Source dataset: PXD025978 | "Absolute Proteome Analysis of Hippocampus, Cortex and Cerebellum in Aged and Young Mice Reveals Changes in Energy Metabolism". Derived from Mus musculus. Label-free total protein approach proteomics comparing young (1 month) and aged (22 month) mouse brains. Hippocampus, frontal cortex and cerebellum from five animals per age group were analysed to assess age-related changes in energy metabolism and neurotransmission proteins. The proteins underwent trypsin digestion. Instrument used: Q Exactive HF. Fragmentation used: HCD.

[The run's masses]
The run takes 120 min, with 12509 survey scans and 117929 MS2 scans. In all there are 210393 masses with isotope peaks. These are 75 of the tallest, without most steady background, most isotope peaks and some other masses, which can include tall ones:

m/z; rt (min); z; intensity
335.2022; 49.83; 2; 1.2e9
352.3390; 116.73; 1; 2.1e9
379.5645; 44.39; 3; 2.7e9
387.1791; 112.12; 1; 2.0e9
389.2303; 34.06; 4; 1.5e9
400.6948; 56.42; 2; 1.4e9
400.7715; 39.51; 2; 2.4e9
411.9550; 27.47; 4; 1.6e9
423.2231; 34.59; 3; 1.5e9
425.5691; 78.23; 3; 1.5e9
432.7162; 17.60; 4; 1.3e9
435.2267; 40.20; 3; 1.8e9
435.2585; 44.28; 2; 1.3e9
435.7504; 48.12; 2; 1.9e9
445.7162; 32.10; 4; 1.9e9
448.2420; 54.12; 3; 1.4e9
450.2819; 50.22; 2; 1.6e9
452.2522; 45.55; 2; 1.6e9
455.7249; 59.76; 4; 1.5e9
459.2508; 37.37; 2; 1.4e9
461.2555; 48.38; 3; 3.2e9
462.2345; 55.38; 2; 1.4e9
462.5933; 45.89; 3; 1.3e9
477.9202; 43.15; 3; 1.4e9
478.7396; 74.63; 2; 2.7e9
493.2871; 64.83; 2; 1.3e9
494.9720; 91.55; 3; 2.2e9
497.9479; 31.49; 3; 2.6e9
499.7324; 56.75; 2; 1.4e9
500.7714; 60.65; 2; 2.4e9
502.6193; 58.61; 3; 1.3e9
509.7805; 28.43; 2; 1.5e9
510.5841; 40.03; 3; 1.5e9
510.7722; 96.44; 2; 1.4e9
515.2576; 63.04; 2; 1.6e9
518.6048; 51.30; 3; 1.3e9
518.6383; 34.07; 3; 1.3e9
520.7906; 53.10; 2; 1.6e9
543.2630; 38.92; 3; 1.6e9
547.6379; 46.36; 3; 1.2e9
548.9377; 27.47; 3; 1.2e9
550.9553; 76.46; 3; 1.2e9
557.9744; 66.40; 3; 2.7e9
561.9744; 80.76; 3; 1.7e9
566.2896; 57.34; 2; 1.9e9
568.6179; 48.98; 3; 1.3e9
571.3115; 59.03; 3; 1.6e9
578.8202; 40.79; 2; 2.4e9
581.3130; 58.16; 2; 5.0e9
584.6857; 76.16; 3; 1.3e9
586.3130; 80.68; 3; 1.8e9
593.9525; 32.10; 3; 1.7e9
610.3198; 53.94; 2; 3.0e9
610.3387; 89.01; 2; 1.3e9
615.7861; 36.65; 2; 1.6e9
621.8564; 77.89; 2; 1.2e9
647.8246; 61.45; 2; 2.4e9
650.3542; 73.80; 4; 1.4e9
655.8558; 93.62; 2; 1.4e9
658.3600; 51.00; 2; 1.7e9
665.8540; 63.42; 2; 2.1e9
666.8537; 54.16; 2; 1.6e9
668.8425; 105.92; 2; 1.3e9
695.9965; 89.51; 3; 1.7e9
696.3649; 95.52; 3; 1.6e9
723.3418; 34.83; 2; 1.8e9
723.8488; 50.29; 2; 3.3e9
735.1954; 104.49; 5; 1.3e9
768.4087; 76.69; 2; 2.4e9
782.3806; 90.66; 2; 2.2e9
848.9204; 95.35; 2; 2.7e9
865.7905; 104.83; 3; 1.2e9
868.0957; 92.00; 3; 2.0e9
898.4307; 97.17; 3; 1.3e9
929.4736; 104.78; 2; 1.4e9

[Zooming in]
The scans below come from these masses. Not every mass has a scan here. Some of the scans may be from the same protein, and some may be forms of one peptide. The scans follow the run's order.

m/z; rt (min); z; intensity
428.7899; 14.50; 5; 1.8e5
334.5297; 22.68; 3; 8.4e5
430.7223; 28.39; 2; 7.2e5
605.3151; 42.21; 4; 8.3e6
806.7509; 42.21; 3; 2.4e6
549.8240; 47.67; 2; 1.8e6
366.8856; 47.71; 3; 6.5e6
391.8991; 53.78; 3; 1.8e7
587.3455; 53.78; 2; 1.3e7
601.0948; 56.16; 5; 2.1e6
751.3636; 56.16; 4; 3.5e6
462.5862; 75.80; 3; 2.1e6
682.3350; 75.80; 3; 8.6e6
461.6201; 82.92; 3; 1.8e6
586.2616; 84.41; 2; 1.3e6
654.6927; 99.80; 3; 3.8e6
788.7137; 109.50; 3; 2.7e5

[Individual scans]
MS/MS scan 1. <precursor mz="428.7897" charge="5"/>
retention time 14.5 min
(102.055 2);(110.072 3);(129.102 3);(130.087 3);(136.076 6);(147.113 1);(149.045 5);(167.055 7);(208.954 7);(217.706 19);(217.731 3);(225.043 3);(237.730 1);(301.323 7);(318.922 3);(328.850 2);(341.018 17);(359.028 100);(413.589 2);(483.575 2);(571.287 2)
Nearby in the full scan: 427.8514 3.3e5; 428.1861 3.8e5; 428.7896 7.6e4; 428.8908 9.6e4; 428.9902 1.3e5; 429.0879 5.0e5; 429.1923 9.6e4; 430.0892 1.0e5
Identified fragments: no ion series assigned
Suggested sequence: no reliable match

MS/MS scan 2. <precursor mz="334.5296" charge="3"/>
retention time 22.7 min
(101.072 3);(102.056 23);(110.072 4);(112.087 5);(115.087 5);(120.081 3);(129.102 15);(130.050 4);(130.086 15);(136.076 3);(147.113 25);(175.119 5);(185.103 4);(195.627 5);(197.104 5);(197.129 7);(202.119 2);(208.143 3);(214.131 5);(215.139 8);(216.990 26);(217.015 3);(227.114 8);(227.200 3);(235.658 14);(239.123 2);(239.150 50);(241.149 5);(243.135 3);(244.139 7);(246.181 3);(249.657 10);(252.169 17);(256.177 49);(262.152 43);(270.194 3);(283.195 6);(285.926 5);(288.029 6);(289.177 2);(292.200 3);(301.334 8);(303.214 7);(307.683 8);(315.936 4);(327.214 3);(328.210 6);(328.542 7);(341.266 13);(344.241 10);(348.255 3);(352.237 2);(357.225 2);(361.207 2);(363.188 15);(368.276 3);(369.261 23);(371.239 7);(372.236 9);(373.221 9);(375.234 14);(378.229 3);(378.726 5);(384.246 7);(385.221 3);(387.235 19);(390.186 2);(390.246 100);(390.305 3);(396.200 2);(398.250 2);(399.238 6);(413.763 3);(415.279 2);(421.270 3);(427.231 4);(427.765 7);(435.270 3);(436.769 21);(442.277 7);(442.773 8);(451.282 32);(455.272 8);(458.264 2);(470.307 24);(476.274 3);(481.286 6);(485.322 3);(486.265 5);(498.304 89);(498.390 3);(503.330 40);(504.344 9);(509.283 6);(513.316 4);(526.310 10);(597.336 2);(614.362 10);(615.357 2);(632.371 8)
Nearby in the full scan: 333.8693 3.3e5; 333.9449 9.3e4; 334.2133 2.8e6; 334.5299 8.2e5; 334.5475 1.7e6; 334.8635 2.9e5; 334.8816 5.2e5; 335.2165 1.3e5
Identified fragments: 175.12 -> y(1) +R, 262.15 -> y(2) +S, 375.23 -> y(3) +L, 436.77 -> y(7) 2+, 243.14 -> b(2) +EL, 399.24 -> b(3) +R, 498.30 -> b(4) +V, 249.66 -> b(4) 2+, 244.14 -> y(2)-H2O, 357.23 -> y(3)-H2O, 486.27 -> y(4)-H2O, 427.77 -> y(7)-H2O 2+, 481.29 -> b(4)-NH3, 102.06 -> a(1), 215.14 -> a(2), 371.24 -> a(3), 470.31 -> a(4), 369.26 -> internal-LRV, 385.22 -> internal-RVE, 112.09 -> imm(R-NH3)
Suggested sequence: ELRVELSR
Probability correct: 0.85
Could also be: other - 0.15
Source protein: Cell division cycle protein 23 homolog (Cdc23, Q8BGZ4)
Looks chimeric with: GRLQAITDK, 3+, precursor 334.53. Ions: 147.11 -> y(1), 214.13 -> b(2), 327.21 -> b(3), 363.19 -> y(3), 455.27 -> b(4), 476.27 -> y(4), 526.31 -> b(5)

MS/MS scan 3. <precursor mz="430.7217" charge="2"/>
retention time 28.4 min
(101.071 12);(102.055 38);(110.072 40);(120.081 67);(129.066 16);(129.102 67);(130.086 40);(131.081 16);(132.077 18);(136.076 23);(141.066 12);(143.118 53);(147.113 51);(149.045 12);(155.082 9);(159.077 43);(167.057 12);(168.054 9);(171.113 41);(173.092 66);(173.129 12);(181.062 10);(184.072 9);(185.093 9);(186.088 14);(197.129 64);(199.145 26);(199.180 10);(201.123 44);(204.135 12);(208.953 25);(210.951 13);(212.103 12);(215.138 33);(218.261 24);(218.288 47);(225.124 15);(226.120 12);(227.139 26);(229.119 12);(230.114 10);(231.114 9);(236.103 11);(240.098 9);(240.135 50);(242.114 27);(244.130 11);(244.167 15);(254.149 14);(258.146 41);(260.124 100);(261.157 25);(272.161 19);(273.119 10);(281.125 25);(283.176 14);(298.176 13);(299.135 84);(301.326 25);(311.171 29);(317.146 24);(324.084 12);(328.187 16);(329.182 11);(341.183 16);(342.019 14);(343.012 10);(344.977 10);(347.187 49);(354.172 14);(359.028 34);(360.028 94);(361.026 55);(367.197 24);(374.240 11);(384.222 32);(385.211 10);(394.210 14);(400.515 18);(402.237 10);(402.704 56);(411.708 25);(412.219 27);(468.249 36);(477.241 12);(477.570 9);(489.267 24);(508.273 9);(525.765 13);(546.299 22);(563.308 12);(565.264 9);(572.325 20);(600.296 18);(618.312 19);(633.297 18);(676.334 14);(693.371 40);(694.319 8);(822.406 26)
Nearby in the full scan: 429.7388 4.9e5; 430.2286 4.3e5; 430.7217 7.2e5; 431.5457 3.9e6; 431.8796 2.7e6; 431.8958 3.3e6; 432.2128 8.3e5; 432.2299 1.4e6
Identified fragments: 147.11 -> y(1) +K, 261.16 -> y(2) +N, 374.24 -> y(3) +L, 489.27 -> y(4) +D, 618.31 -> y(5) +E, 600.30 -> b(5), 129.10 -> y(1)-H2O, 130.09 -> y(1)-NH3, 244.13 -> y(2)-NH3, 225.12 -> b(2)-H2O, 354.17 -> b(3)-H2O, 102.06 -> a(1), 215.14 -> a(2)
Suggested sequence: ELEDLNK
Probability correct: 0.90
Source protein: Phosphodiesterase (Pde4b, Q8VBU5)

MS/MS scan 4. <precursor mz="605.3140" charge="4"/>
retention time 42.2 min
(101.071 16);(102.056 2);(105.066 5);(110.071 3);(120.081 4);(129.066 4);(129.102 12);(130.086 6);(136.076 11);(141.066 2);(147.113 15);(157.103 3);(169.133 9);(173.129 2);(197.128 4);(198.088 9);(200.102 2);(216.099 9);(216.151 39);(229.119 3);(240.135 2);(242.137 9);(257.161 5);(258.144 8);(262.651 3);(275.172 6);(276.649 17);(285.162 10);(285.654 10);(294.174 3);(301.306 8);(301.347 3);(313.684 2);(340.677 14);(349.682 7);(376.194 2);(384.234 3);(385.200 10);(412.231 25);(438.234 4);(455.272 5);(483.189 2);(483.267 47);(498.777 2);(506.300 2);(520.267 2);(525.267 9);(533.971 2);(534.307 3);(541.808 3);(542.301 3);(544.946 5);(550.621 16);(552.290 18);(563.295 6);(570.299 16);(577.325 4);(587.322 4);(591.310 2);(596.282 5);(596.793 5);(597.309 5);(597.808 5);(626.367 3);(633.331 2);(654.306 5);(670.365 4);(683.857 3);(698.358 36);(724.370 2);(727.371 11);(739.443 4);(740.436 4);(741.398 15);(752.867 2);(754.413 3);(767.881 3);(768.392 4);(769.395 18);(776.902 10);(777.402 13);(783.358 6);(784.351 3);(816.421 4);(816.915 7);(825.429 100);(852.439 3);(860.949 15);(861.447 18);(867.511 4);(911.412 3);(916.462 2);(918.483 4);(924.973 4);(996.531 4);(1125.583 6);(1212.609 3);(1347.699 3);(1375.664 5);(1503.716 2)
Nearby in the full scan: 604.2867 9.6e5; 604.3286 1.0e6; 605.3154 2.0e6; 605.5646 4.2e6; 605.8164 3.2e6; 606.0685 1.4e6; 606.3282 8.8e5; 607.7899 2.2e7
Identified fragments: 147.11 -> y(1) +K, 275.17 -> y(2) +Q, 438.23 -> y(3) +Y, 525.27 -> y(4) +S, 654.31 -> y(5) +E, 783.36 -> y(6) +E, 911.41 -> y(7) +Q, 683.86 -> y(11) 2+, 727.37 -> y(12) 2+ +S, 776.90 -> y(13) 2+ +V, 825.43 -> y(14) 2+ +P, 550.62 -> y(14) 3+, 860.95 -> y(15) 2+ +A, 924.97 -> y(16) 2+ +Q, 520.27 -> y(19) 4+ +AAS, 412.23 -> b(4), 483.27 -> b(5) +A, 242.14 -> b(5) 2+, 570.30 -> b(6) +S, 285.65 -> b(6) 2+, 698.36 -> b(7) +Q, 349.68 -> b(7) 2+, 769.40 -> b(8) +A, 385.20 -> b(8) 2+, 754.41 -> b(15) 2+, 129.10 -> y(1)-H2O, 130.09 -> y(1)-NH3, 257.16 -> y(2)-H2O, 258.14 -> y(2)-NH3, 596.79 -> y(10)-H2O 2+, 768.39 -> y(13)-NH3 2+, 816.42 -> y(14)-H2O 2+, 816.92 -> y(14)-NH3 2+, 852.44 -> y(15)-NH3 2+, 916.46 -> y(16)-NH3 2+, 552.29 -> b(6)-H2O, 276.65 -> b(6)-H2O 2+, 340.68 -> b(7)-H2O 2+, 376.19 -> b(8)-H2O 2+, 384.23 -> a(4), 455.27 -> a(5), 542.30 -> a(6), 670.37 -> a(7), 741.40 -> a(8), 169.13 -> internal-PV-CO, 197.13 -> internal-PV, 198.09 -> internal-SQ-H2O, 200.10 -> internal-QA, 216.10 -> internal-SQ, 240.14 -> internal-PAA, 101.07 -> imm(Q), 102.06 -> imm(E), 136.08 -> imm(Y), 777.40 -> y(13) 2+ isotope, 861.45 -> y(15) 2+ isotope
Suggested sequence: RSPAASQAPVSRVSLQEESYQK
Probability correct: 0.99
Source protein: Phosphodiesterase (Pde4b, Q8VBU5)

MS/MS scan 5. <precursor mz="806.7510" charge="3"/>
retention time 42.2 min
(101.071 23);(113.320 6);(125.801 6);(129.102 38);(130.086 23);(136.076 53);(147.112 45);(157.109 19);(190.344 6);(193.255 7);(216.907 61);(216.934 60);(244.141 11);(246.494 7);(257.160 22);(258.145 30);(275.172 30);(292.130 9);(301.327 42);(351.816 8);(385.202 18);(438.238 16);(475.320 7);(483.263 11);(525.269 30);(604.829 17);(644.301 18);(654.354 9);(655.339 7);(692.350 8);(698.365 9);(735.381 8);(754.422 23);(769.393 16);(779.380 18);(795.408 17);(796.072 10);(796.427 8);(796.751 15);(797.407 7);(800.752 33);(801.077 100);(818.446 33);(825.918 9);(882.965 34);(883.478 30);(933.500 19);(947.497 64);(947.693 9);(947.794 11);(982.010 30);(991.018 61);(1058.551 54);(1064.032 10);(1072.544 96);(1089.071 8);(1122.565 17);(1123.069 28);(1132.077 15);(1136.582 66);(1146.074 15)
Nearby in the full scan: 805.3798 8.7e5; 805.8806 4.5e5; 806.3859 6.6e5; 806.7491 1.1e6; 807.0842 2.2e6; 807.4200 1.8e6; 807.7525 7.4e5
Same neutral mass as scan 4, in a different charge state and at about the same time. Recurring here: that scan's b(7), b(8), b(8) 2+, b(15) 2+, y(1), y(2), y(3) and y(4).
Identified fragments: 147.11 -> y(1) +K, 275.17 -> y(2) +Q, 438.24 -> y(3) +Y, 525.27 -> y(4) +S, 244.14 -> b(2) +RS, 483.26 -> b(5) +PAA, 698.37 -> b(7) +SQ, 769.39 -> b(8) +A, 385.20 -> b(8) 2+, 604.83 -> b(12) 2+, 654.35 -> b(13) 2+ +V, 754.42 -> b(15) 2+ +SL, 818.45 -> b(16) 2+ +Q, 882.97 -> b(17) 2+ +E, 947.50 -> b(18) 2+ +E, 991.02 -> b(19) 2+ +S, 1072.54 -> b(20) 2+ +Y, 1136.58 -> b(21) 2+ +Q, 129.10 -> y(1)-H2O, 130.09 -> y(1)-NH3, 257.16 -> y(2)-H2O, 258.15 -> y(2)-NH3, 1122.57 -> y(21)-H2O 2+, 1123.07 -> y(21)-NH3 2+, 982.01 -> b(19)-H2O 2+, 1064.03 -> b(20)-NH3 2+, 800.75 -> precursor-H2O 3+, 801.08 -> precursor-NH3 3+, 292.13 -> internal-YQ, 101.07 -> imm(Q), 136.08 -> imm(Y)
Suggested sequence: RSPAASQAPVSRVSLQEESYQK
Probability correct: 0.99
Source protein: Phosphodiesterase (Pde4b, Q8VBU5)

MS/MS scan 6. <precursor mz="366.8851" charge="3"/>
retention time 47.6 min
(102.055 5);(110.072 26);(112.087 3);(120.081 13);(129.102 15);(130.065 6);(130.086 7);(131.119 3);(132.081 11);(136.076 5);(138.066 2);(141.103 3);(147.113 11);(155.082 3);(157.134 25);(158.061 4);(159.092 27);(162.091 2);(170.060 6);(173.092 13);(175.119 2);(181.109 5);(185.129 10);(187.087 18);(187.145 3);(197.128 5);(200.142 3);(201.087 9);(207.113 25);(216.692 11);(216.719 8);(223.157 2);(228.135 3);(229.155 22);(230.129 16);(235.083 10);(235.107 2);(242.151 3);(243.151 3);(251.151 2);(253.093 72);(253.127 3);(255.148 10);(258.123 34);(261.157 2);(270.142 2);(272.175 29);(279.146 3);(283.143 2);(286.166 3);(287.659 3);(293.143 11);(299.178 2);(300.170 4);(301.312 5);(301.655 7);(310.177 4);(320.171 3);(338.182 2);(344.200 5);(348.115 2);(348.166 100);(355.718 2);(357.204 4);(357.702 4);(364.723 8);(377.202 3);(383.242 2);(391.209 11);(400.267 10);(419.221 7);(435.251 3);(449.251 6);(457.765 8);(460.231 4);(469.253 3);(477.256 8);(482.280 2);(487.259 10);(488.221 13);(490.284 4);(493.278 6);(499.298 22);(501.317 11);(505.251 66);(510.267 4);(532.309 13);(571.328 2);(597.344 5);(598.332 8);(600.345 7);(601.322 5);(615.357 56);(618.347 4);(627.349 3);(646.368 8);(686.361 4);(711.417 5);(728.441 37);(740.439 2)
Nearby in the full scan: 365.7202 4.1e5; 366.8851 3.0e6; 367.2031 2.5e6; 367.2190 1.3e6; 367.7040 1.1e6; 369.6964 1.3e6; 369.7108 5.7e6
Identified fragments: 147.11 -> y(1) +K, 400.27 -> y(3) +PR, 501.32 -> y(4) +T, 615.36 -> y(5) +N, 728.44 -> y(6) +I, 364.72 -> y(6) 2+, 457.77 -> y(7) 2+ +W, 493.28 -> y(8) 2+ +A, 185.13 -> b(2) +LA, 598.33 -> b(5) +WIN, 129.10 -> y(1)-H2O, 130.09 -> y(1)-NH3, 383.24 -> y(3)-NH3, 242.15 -> y(4)-H2O 2+, 597.34 -> y(5)-H2O, 299.18 -> y(5)-H2O 2+, 711.42 -> y(6)-NH3, 355.72 -> y(6)-H2O 2+, 449.25 -> y(7)-NH3 2+, 157.13 -> a(2), 469.25 -> internal-NTPR, 112.09 -> imm(R-NH3), 159.09 -> imm(W)
Suggested sequence: LAWINTPRK
Probability correct: 0.99
Source protein: Thioredoxin-dependent peroxide reductase, mitochondrial (Prdx3, P20108) (or a close relative)

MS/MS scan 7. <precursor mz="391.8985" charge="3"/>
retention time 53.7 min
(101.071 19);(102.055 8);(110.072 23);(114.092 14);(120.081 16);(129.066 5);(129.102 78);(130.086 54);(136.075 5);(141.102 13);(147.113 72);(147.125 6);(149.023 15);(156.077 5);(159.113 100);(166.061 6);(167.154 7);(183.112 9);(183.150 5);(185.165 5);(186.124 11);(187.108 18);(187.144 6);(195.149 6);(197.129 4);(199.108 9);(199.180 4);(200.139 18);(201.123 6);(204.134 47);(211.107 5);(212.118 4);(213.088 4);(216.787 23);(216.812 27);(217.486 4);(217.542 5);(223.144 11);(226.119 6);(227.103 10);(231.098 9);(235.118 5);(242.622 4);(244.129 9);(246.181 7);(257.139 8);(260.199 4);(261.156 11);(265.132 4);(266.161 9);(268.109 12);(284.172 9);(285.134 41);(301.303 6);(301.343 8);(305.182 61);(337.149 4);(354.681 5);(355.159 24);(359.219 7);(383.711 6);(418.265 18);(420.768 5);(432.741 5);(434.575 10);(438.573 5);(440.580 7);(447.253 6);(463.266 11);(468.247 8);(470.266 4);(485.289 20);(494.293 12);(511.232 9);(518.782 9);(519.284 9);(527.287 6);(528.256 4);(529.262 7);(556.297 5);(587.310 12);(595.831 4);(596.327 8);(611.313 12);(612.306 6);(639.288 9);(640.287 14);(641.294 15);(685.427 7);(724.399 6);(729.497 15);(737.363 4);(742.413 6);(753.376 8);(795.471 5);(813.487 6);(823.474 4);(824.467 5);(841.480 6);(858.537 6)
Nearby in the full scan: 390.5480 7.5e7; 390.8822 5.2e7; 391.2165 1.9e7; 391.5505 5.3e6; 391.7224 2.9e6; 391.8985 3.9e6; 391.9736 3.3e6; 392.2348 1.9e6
Identified fragments: 147.11 -> y(1) +K, 246.18 -> y(2) +V, 729.50 -> y(6), 858.54 -> y(7) +E, 494.29 -> y(8) 2+ +E, 187.11 -> b(2) +SV, 129.10 -> y(1)-H2O, 130.09 -> y(1)-NH3, 420.77 -> y(7)-H2O 2+, 485.29 -> y(8)-H2O 2+, 159.11 -> a(2), 102.06 -> imm(E)
Suggested sequence: SVEETLRLVK
Probability correct: 0.99
Source protein: Thioredoxin-dependent peroxide reductase, mitochondrial (Prdx3, P20108)

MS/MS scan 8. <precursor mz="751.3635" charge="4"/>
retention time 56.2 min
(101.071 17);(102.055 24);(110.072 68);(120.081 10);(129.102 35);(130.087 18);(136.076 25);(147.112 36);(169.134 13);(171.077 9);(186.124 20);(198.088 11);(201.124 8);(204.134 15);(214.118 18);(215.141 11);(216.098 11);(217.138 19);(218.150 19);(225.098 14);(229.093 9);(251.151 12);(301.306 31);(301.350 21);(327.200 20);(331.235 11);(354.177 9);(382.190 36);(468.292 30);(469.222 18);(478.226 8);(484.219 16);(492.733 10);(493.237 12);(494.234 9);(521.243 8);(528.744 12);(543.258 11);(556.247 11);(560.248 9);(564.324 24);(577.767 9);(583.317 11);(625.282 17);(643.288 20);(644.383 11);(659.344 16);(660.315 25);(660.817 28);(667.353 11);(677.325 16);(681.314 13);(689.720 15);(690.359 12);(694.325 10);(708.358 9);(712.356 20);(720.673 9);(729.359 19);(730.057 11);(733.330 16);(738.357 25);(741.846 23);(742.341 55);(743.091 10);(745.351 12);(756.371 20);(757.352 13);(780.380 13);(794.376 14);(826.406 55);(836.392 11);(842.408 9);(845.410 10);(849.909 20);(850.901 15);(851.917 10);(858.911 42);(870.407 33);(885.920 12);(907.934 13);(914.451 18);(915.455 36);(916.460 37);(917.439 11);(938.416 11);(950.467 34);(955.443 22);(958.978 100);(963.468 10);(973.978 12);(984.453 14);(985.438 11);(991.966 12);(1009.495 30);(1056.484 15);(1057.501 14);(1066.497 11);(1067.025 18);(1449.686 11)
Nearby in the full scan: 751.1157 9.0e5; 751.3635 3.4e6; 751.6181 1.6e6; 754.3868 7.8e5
Identified fragments: 147.11 -> y(1) +K, 218.15 -> y(2) +A, 331.24 -> y(3) +L, 468.29 -> y(4) +H, 583.32 -> y(5) +D, 712.36 -> y(6) +E, 826.41 -> y(7) +N, 955.44 -> y(8) +E, 478.23 -> y(8) 2+, 1056.48 -> y(9) +T, 528.74 -> y(9) 2+, 858.91 -> y(15) 2+, 915.46 -> y(16) 2+ +I, 958.98 -> y(17) 2+ +S, 1009.50 -> y(18) 2+ +T, 963.47 -> y(26) 3+, 382.19 -> b(3) +LMH, 469.22 -> b(4) +S, 556.25 -> b(5) +S, 643.29 -> b(6) +S, 756.37 -> b(7) +L, 870.41 -> b(8) +N, 984.45 -> b(9) +N, 492.73 -> b(9) 2+, 543.26 -> b(10) 2+ +T, 916.46 -> b(17) 2+, 129.10 -> y(1)-H2O, 130.09 -> y(1)-NH3, 201.12 -> y(2)-NH3, 938.42 -> y(8)-NH3, 849.91 -> y(15)-H2O 2+, 950.47 -> y(17)-NH3 2+, 1057.50 -> y(19)-H2O 2+, 625.28 -> b(6)-H2O, 738.36 -> b(7)-H2O, 484.22 -> b(9)-NH3 2+, 577.77 -> b(11)-H2O 2+, 907.93 -> b(17)-NH3 2+, 217.14 -> a(2), 186.12 -> internal-VN-CO, 198.09 -> internal-NT-H2O, 214.12 -> internal-VN, 216.10 -> internal-NT, 225.10 -> internal-HS, 229.09 -> internal-NN, 251.15 -> internal-HL, 102.06 -> imm(E), 110.07 -> imm(H), 120.08 -> imm(F), 493.24 -> b(9) 2+ isotope
Suggested sequence: LMHSSSLNNTSISRFGVNTENEDHLAK as its M+1 isotope
Probability correct: 0.80
Could also be: LMHSSSLNN[Deamidated]TSISRFGVNTENEDHLAK - 0.10
Either deamidation, or the instrument picked a heavier isotope.
Source protein: Phosphodiesterase (Pde4b, Q8VBU5)

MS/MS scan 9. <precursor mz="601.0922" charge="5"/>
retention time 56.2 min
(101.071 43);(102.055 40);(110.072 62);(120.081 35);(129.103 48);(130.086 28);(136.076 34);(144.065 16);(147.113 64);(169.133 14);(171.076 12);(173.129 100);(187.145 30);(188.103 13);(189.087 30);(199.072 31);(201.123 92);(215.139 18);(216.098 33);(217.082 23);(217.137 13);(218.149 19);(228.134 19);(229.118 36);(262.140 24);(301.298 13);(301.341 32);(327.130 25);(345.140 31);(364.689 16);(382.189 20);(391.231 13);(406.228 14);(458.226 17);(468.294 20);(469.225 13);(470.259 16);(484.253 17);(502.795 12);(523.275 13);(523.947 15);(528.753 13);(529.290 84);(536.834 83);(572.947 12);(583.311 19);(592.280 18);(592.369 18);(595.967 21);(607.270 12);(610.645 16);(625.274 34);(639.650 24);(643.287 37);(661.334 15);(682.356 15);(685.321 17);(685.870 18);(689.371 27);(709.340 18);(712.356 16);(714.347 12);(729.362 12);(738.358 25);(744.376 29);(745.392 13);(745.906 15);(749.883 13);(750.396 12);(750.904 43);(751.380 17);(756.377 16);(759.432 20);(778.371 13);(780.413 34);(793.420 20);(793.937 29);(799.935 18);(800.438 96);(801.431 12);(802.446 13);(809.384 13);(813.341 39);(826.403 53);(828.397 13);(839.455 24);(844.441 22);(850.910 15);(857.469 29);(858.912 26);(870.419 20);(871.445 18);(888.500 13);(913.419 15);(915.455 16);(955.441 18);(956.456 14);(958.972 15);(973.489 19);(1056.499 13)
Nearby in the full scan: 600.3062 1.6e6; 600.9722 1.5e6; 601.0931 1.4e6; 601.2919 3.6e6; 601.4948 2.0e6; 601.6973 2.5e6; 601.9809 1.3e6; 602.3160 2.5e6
Identified fragments: 147.11 -> y(1) +K, 218.15 -> y(2) +A, 468.29 -> y(4) +HL, 583.31 -> y(5) +D, 712.36 -> y(6) +E, 826.40 -> y(7) +N, 955.44 -> y(8) +E, 1056.50 -> y(9) +T, 528.75 -> y(9) 2+, 858.91 -> y(15) 2+, 572.95 -> y(15) 3+, 915.46 -> y(16) 2+ +I, 610.65 -> y(16) 3+, 958.97 -> y(17) 2+ +S, 639.65 -> y(17) 3+, 382.19 -> b(3) +LMH, 469.23 -> b(4) +S, 643.29 -> b(6) +SS, 756.38 -> b(7) +L, 870.42 -> b(8) +N, 973.49 -> b(18) 2+, 129.10 -> y(1)-H2O, 130.09 -> y(1)-NH3, 201.12 -> y(2)-NH3, 809.38 -> y(7)-NH3, 625.27 -> b(6)-H2O, 738.36 -> b(7)-H2O, 217.14 -> a(2), 327.13 -> internal-NTE-H2O, 345.14 -> internal-NTE, 102.06 -> imm(E), 110.07 -> imm(H), 120.08 -> imm(F)
Suggested sequence: LMHSSSLNNTSISRFGVNTENEDHLAK
Probability correct: 0.99
Source protein: Phosphodiesterase (Pde4b, Q8VBU5)

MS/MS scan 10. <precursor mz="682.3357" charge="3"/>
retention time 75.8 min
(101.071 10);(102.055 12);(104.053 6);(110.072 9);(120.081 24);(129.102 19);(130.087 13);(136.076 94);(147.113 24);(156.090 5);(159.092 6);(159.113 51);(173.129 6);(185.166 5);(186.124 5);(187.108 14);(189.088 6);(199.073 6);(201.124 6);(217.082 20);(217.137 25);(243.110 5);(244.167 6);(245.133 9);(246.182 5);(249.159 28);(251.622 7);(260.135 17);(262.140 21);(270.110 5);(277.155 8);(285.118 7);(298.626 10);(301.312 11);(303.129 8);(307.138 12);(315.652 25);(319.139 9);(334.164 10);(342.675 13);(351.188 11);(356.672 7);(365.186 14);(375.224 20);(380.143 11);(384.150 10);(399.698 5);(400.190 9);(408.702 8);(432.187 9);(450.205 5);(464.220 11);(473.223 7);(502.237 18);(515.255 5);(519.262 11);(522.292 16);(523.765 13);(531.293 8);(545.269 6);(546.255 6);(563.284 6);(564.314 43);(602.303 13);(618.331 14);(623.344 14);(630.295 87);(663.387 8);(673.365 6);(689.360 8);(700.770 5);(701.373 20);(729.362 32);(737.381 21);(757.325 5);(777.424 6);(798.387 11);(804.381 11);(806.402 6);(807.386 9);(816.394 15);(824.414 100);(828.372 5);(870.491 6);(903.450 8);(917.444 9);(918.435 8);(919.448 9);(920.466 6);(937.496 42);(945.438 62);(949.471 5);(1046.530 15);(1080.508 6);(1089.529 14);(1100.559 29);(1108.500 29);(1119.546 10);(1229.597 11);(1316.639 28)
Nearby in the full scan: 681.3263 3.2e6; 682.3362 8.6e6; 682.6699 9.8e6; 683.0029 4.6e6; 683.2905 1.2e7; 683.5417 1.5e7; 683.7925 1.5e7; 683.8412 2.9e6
Identified fragments: 147.11 -> y(1) +K, 262.14 -> y(2) +D, 375.22 -> y(3) +L, 522.29 -> y(4) +F, 623.34 -> y(5) +T, 737.38 -> y(6) +N, 824.41 -> y(7) +S, 937.50 -> y(8) +I, 1100.56 -> y(9) +Y, 1229.60 -> y(10) +E, 1316.64 -> y(11) +S, 502.24 -> b(5), 251.62 -> b(5) 2+, 630.30 -> b(6) +Q, 315.65 -> b(6) 2+, 729.36 -> b(7) +V, 365.19 -> b(7) 2+, 816.39 -> b(8) +S, 408.70 -> b(8) 2+, 945.44 -> b(9) +E, 473.22 -> b(9) 2+, 1108.50 -> b(10) +Y, 129.10 -> y(1)-H2O, 130.09 -> y(1)-NH3, 806.40 -> y(7)-H2O, 807.39 -> y(7)-NH3, 920.47 -> y(8)-NH3, 243.11 -> b(5)-NH3 2+, 307.14 -> b(6)-NH3 2+, 356.67 -> b(7)-NH3 2+, 798.39 -> b(8)-H2O, 399.70 -> b(8)-H2O 2+, 400.19 -> b(8)-NH3 2+, 464.22 -> b(9)-H2O 2+, 602.30 -> a(6), 701.37 -> a(7), 917.44 -> a(9), 1080.51 -> a(10), 159.11 -> internal-VS-CO, 173.13 -> internal-IS-CO, 187.11 -> internal-VS, 189.09 -> internal-SE-CO, 199.07 -> internal-SE-H2O, 201.12 -> internal-IS, 217.08 -> internal-SE, 249.16 -> internal-YI-CO, 277.16 -> internal-YI, 285.12 -> internal-SNT-H2O, 303.13 -> internal-SNT, 380.14 -> internal-SEY, 101.07 -> imm(Q), 102.06 -> imm(E), 120.08 -> imm(F), 136.08 -> imm(Y)
Suggested sequence: SRSGNQVSEYISNTFLDK
Probability correct: 0.99
Source protein: Phosphodiesterase (Pde4b, Q8VBU5) (or a close relative)

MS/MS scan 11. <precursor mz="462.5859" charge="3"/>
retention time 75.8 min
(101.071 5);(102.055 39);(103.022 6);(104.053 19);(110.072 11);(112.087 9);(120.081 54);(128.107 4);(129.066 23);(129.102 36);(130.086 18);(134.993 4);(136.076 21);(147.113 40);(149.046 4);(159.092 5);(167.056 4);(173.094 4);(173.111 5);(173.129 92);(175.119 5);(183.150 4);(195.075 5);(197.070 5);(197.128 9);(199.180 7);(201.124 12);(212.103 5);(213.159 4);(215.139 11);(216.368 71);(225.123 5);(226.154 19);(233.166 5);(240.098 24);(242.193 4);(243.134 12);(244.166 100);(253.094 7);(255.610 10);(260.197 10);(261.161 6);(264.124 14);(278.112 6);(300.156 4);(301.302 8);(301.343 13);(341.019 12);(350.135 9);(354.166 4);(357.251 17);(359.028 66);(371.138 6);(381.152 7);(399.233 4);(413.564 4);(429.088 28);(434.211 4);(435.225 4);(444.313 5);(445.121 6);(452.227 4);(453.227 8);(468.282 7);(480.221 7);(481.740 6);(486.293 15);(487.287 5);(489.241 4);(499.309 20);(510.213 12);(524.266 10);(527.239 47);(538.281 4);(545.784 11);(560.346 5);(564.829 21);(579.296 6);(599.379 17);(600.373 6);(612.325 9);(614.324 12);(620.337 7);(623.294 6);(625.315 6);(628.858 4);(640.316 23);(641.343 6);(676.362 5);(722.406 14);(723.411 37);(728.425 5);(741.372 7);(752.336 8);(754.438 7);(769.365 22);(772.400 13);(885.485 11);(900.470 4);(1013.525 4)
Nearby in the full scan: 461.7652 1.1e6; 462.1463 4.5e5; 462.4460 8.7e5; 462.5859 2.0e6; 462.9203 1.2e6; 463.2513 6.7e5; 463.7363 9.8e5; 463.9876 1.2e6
Identified fragments: 147.11 -> y(1) +K, 244.17 -> y(2) +P, 357.25 -> y(3) +L, 486.29 -> y(4) +E, 599.38 -> y(5) +L, 728.43 -> y(6) +E, 499.31 -> y(8) 2+ +RL, 564.83 -> y(9) 2+ +M, 628.86 -> y(10) 2+ +Q, 900.47 -> b(7), 129.10 -> y(1)-H2O, 130.09 -> y(1)-NH3, 226.15 -> y(2)-H2O, 468.28 -> y(4)-H2O, 620.34 -> y(10)-NH3 2+, 240.10 -> b(2)-H2O, 371.14 -> b(3)-H2O, 527.24 -> b(4)-H2O, 264.12 -> b(4)-H2O 2+, 640.32 -> b(5)-H2O, 769.37 -> b(6)-H2O, 102.06 -> a(1), 101.07 -> imm(Q), 104.05 -> imm(M), 112.09 -> imm(R-NH3)
Suggested sequence: EQMRLELELPK
Probability correct: 0.99
Source protein: Phosphodiesterase (Pde4b, Q8VBU5)

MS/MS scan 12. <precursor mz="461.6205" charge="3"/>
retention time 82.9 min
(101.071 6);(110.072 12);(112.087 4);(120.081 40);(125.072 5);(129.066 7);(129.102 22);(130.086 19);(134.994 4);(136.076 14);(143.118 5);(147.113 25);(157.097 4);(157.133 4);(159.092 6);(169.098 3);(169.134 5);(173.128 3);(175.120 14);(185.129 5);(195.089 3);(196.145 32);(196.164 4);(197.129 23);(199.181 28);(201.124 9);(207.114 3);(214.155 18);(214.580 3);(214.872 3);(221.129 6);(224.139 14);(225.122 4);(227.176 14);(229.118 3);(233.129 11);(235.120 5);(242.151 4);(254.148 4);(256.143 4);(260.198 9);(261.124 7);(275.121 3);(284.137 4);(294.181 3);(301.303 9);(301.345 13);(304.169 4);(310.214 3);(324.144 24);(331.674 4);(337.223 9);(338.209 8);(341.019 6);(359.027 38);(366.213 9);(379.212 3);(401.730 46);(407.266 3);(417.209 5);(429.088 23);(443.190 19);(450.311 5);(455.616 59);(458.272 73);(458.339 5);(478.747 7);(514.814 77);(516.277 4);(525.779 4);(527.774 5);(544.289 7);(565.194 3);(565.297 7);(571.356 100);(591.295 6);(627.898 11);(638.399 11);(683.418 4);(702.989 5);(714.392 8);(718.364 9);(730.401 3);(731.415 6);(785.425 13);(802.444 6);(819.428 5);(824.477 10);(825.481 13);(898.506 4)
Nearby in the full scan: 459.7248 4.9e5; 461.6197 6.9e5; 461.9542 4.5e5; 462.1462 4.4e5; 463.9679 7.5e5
Identified fragments: 175.12 -> y(1) +R, 731.42 -> y(6), 366.21 -> y(6) 2+, 401.73 -> y(7) 2+ +A, 458.27 -> y(8) 2+ +I, 514.81 -> y(9) 2+ +L, 571.36 -> y(10) 2+ +L, 627.90 -> y(11) 2+ +L, 242.15 -> b(2) +QL, 544.29 -> y(4)-NH3, 714.39 -> y(6)-NH3, 785.43 -> y(7)-NH3, 898.51 -> y(8)-NH3, 224.14 -> b(2)-H2O, 225.12 -> b(2)-NH3, 337.22 -> b(3)-H2O, 338.21 -> b(3)-NH3, 450.31 -> b(4)-H2O, 101.07 -> a(1), 214.16 -> a(2), 455.62 -> precursor-H2O 3+, 129.07 -> internal-AG, 157.13 -> internal-IA-CO, 185.13 -> internal-IA, 199.18 -> internal-LL-CO, 227.18 -> internal-LL, 112.09 -> imm(R-NH3)
Suggested sequence: QLLLIAGLTRER
Probability correct: 0.99
Source protein: Cell division cycle protein 23 homolog (Cdc23, Q8BGZ4)

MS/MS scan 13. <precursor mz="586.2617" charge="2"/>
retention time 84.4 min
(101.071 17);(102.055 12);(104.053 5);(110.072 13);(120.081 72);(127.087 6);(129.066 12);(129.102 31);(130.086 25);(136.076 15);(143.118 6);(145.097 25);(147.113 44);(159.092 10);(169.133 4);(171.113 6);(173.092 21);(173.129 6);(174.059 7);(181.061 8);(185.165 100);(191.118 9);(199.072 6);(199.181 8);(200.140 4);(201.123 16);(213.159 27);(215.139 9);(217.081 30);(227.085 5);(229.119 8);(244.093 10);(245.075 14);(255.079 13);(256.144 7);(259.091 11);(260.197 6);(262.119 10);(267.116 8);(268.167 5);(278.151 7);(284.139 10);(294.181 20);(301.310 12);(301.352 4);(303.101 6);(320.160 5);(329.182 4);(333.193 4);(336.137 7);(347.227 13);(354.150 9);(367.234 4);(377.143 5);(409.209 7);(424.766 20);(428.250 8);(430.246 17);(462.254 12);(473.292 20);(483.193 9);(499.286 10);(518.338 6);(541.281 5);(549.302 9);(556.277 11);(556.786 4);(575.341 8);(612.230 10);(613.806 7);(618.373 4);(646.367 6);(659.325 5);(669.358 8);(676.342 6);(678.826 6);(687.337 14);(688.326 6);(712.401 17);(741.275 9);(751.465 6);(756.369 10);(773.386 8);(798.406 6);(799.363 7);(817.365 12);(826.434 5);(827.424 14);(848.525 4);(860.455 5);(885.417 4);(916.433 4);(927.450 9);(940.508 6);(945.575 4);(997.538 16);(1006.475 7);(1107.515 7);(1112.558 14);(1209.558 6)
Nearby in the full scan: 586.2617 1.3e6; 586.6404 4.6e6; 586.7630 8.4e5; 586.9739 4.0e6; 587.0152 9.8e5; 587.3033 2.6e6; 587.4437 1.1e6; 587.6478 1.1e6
Identified fragments: 147.11 -> y(1) +K, 294.18 -> y(2) +F, 409.21 -> y(3) +D, 556.28 -> y(4) +F, 669.36 -> y(5) +L, 798.41 -> y(6) +E, 927.45 -> y(7) +E, 245.08 -> b(2) +DE, 129.10 -> y(1)-H2O, 130.09 -> y(1)-NH3, 217.08 -> a(2), 102.06 -> imm(E), 120.08 -> imm(F)
Suggested sequence: DEEELFDFK
Probability correct: 0.99
Source protein: PHD finger protein 20-like protein 1 (Phf20l1, A0A2R8VHV1)
Looks chimeric with: VITAFNDGLNHLDSLK, 3+, precursor 586.31. Ions: 213.16 -> b(2), 260.20 -> y(2), 347.23 -> y(3), 462.25 -> y(4), 575.34 -> y(5), 712.40 -> y(6)

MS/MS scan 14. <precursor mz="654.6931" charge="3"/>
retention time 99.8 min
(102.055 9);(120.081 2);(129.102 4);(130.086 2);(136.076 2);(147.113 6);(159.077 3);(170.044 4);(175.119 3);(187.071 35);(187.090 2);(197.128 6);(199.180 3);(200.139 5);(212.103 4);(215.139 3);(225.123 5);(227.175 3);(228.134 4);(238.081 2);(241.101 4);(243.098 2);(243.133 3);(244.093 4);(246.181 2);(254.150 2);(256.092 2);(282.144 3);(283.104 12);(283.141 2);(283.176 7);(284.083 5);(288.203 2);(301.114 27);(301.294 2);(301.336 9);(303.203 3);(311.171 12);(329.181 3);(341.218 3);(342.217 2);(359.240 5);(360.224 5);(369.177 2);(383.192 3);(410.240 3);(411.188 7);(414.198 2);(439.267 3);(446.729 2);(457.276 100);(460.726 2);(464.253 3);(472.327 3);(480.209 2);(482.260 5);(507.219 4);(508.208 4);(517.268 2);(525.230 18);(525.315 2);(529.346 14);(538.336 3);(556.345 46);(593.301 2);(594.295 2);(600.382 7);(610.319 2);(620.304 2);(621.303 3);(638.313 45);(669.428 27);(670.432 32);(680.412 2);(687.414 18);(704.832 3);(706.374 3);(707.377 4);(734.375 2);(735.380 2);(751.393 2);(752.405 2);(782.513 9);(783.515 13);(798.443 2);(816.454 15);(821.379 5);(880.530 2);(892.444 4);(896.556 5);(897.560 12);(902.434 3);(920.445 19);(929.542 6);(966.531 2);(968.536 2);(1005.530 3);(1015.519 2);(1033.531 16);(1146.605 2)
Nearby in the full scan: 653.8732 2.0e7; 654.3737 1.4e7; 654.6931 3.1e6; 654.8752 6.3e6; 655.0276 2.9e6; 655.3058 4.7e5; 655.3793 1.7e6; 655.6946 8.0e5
Identified fragments: 175.12 -> y(1) +R, 288.20 -> y(2) +L, 359.24 -> y(3) +A, 472.33 -> y(4) +I, 529.35 -> y(5) +G, 600.38 -> y(6) +A, 687.41 -> y(7) +S, 816.45 -> y(8) +E, 929.54 -> y(9) +L, 243.13 -> b(2) +Q[Deamidated]I, 821.38 -> b(7), 411.19 -> b(7) 2+, 920.45 -> b(8) +V, 460.73 -> b(8) 2+, 1033.53 -> b(9) +L, 517.27 -> b(9) 2+, 1146.61 -> b(10) +L, 342.22 -> y(3)-NH3, 798.44 -> y(8)-H2O, 225.12 -> b(2)-H2O, 902.43 -> b(8)-H2O, 1015.52 -> b(9)-H2O, 102.06 -> a(1), 215.14 -> a(2), 1005.53 -> a(9), 329.18 -> internal-SAGI, 136.08 -> imm(Y)
Suggested sequence: Q[Deamidated]ISRDYGVLLESAGIALR
Probability correct: 0.85
Could also be: other - 0.15
Source protein: Thioredoxin-dependent peroxide reductase, mitochondrial (Prdx3, P20108)

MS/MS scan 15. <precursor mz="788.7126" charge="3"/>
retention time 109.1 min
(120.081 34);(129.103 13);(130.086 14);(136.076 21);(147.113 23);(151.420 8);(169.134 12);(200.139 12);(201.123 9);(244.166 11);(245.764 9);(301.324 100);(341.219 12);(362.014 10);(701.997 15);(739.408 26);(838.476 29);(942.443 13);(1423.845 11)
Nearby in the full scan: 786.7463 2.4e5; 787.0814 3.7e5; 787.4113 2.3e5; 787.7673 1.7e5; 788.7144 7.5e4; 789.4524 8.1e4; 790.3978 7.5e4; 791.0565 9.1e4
Identified fragments: no ion series assigned
Suggested sequence: unknown

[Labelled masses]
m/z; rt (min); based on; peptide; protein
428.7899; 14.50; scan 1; unassigned; -
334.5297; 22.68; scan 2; ELRVELSR; Cdc23
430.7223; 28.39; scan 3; ELEDLNK; Pde4b
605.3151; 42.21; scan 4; RSPAASQAPVSRVSLQEESYQK; Pde4b
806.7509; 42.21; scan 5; RSPAASQAPVSRVSLQEESYQK; Pde4b
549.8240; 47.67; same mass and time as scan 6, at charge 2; LAWINTPRK; Prdx3 (or a close relative)
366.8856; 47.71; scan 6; LAWINTPRK; Prdx3 (or a close relative)
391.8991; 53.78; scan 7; SVEETLRLVK; Prdx3
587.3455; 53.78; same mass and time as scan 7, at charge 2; SVEETLRLVK; Prdx3
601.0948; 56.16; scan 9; LMHSSSLNNTSISRFGVNTENEDHLAK; Pde4b
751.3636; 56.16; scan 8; LMHSSSLNNTSISRFGVNTENEDHLAK as its M+1 isotope (uncertain); Pde4b
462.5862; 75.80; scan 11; EQMRLELELPK; Pde4b
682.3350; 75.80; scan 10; SRSGNQVSEYISNTFLDK; Pde4b (or a close relative)
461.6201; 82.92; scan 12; QLLLIAGLTRER; Cdc23
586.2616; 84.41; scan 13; DEEELFDFK; Phf20l1
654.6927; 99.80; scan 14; Q[Deamidated]ISRDYGVLLESAGIALR; Prdx3
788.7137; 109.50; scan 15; unassigned; -

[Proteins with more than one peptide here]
- Scans 2 and 12: 2 peptides of Cell division cycle protein 23 homolog (Cdc23, Q8BGZ4). These scans cover residues 35-46 and 153-160 of its 597 residues.
- Scans 3, 4, 5, 8, 9, 10 and 11: 5 peptides of Phosphodiesterase (Pde4b, Q8VBU5). These scans cover residues 24-34, 181-202, 250-267 and 299-332 of its 721 residues. 1 of the peptides could also come from a close relative.
- Scans 6, 7 and 14: 3 peptides of Thioredoxin-dependent peroxide reductase, mitochondrial (Prdx3, P20108). These scans cover residues 142-150, 168-185 and 209-218 of its 257 residues. 1 of the peptides could also come from a close relative.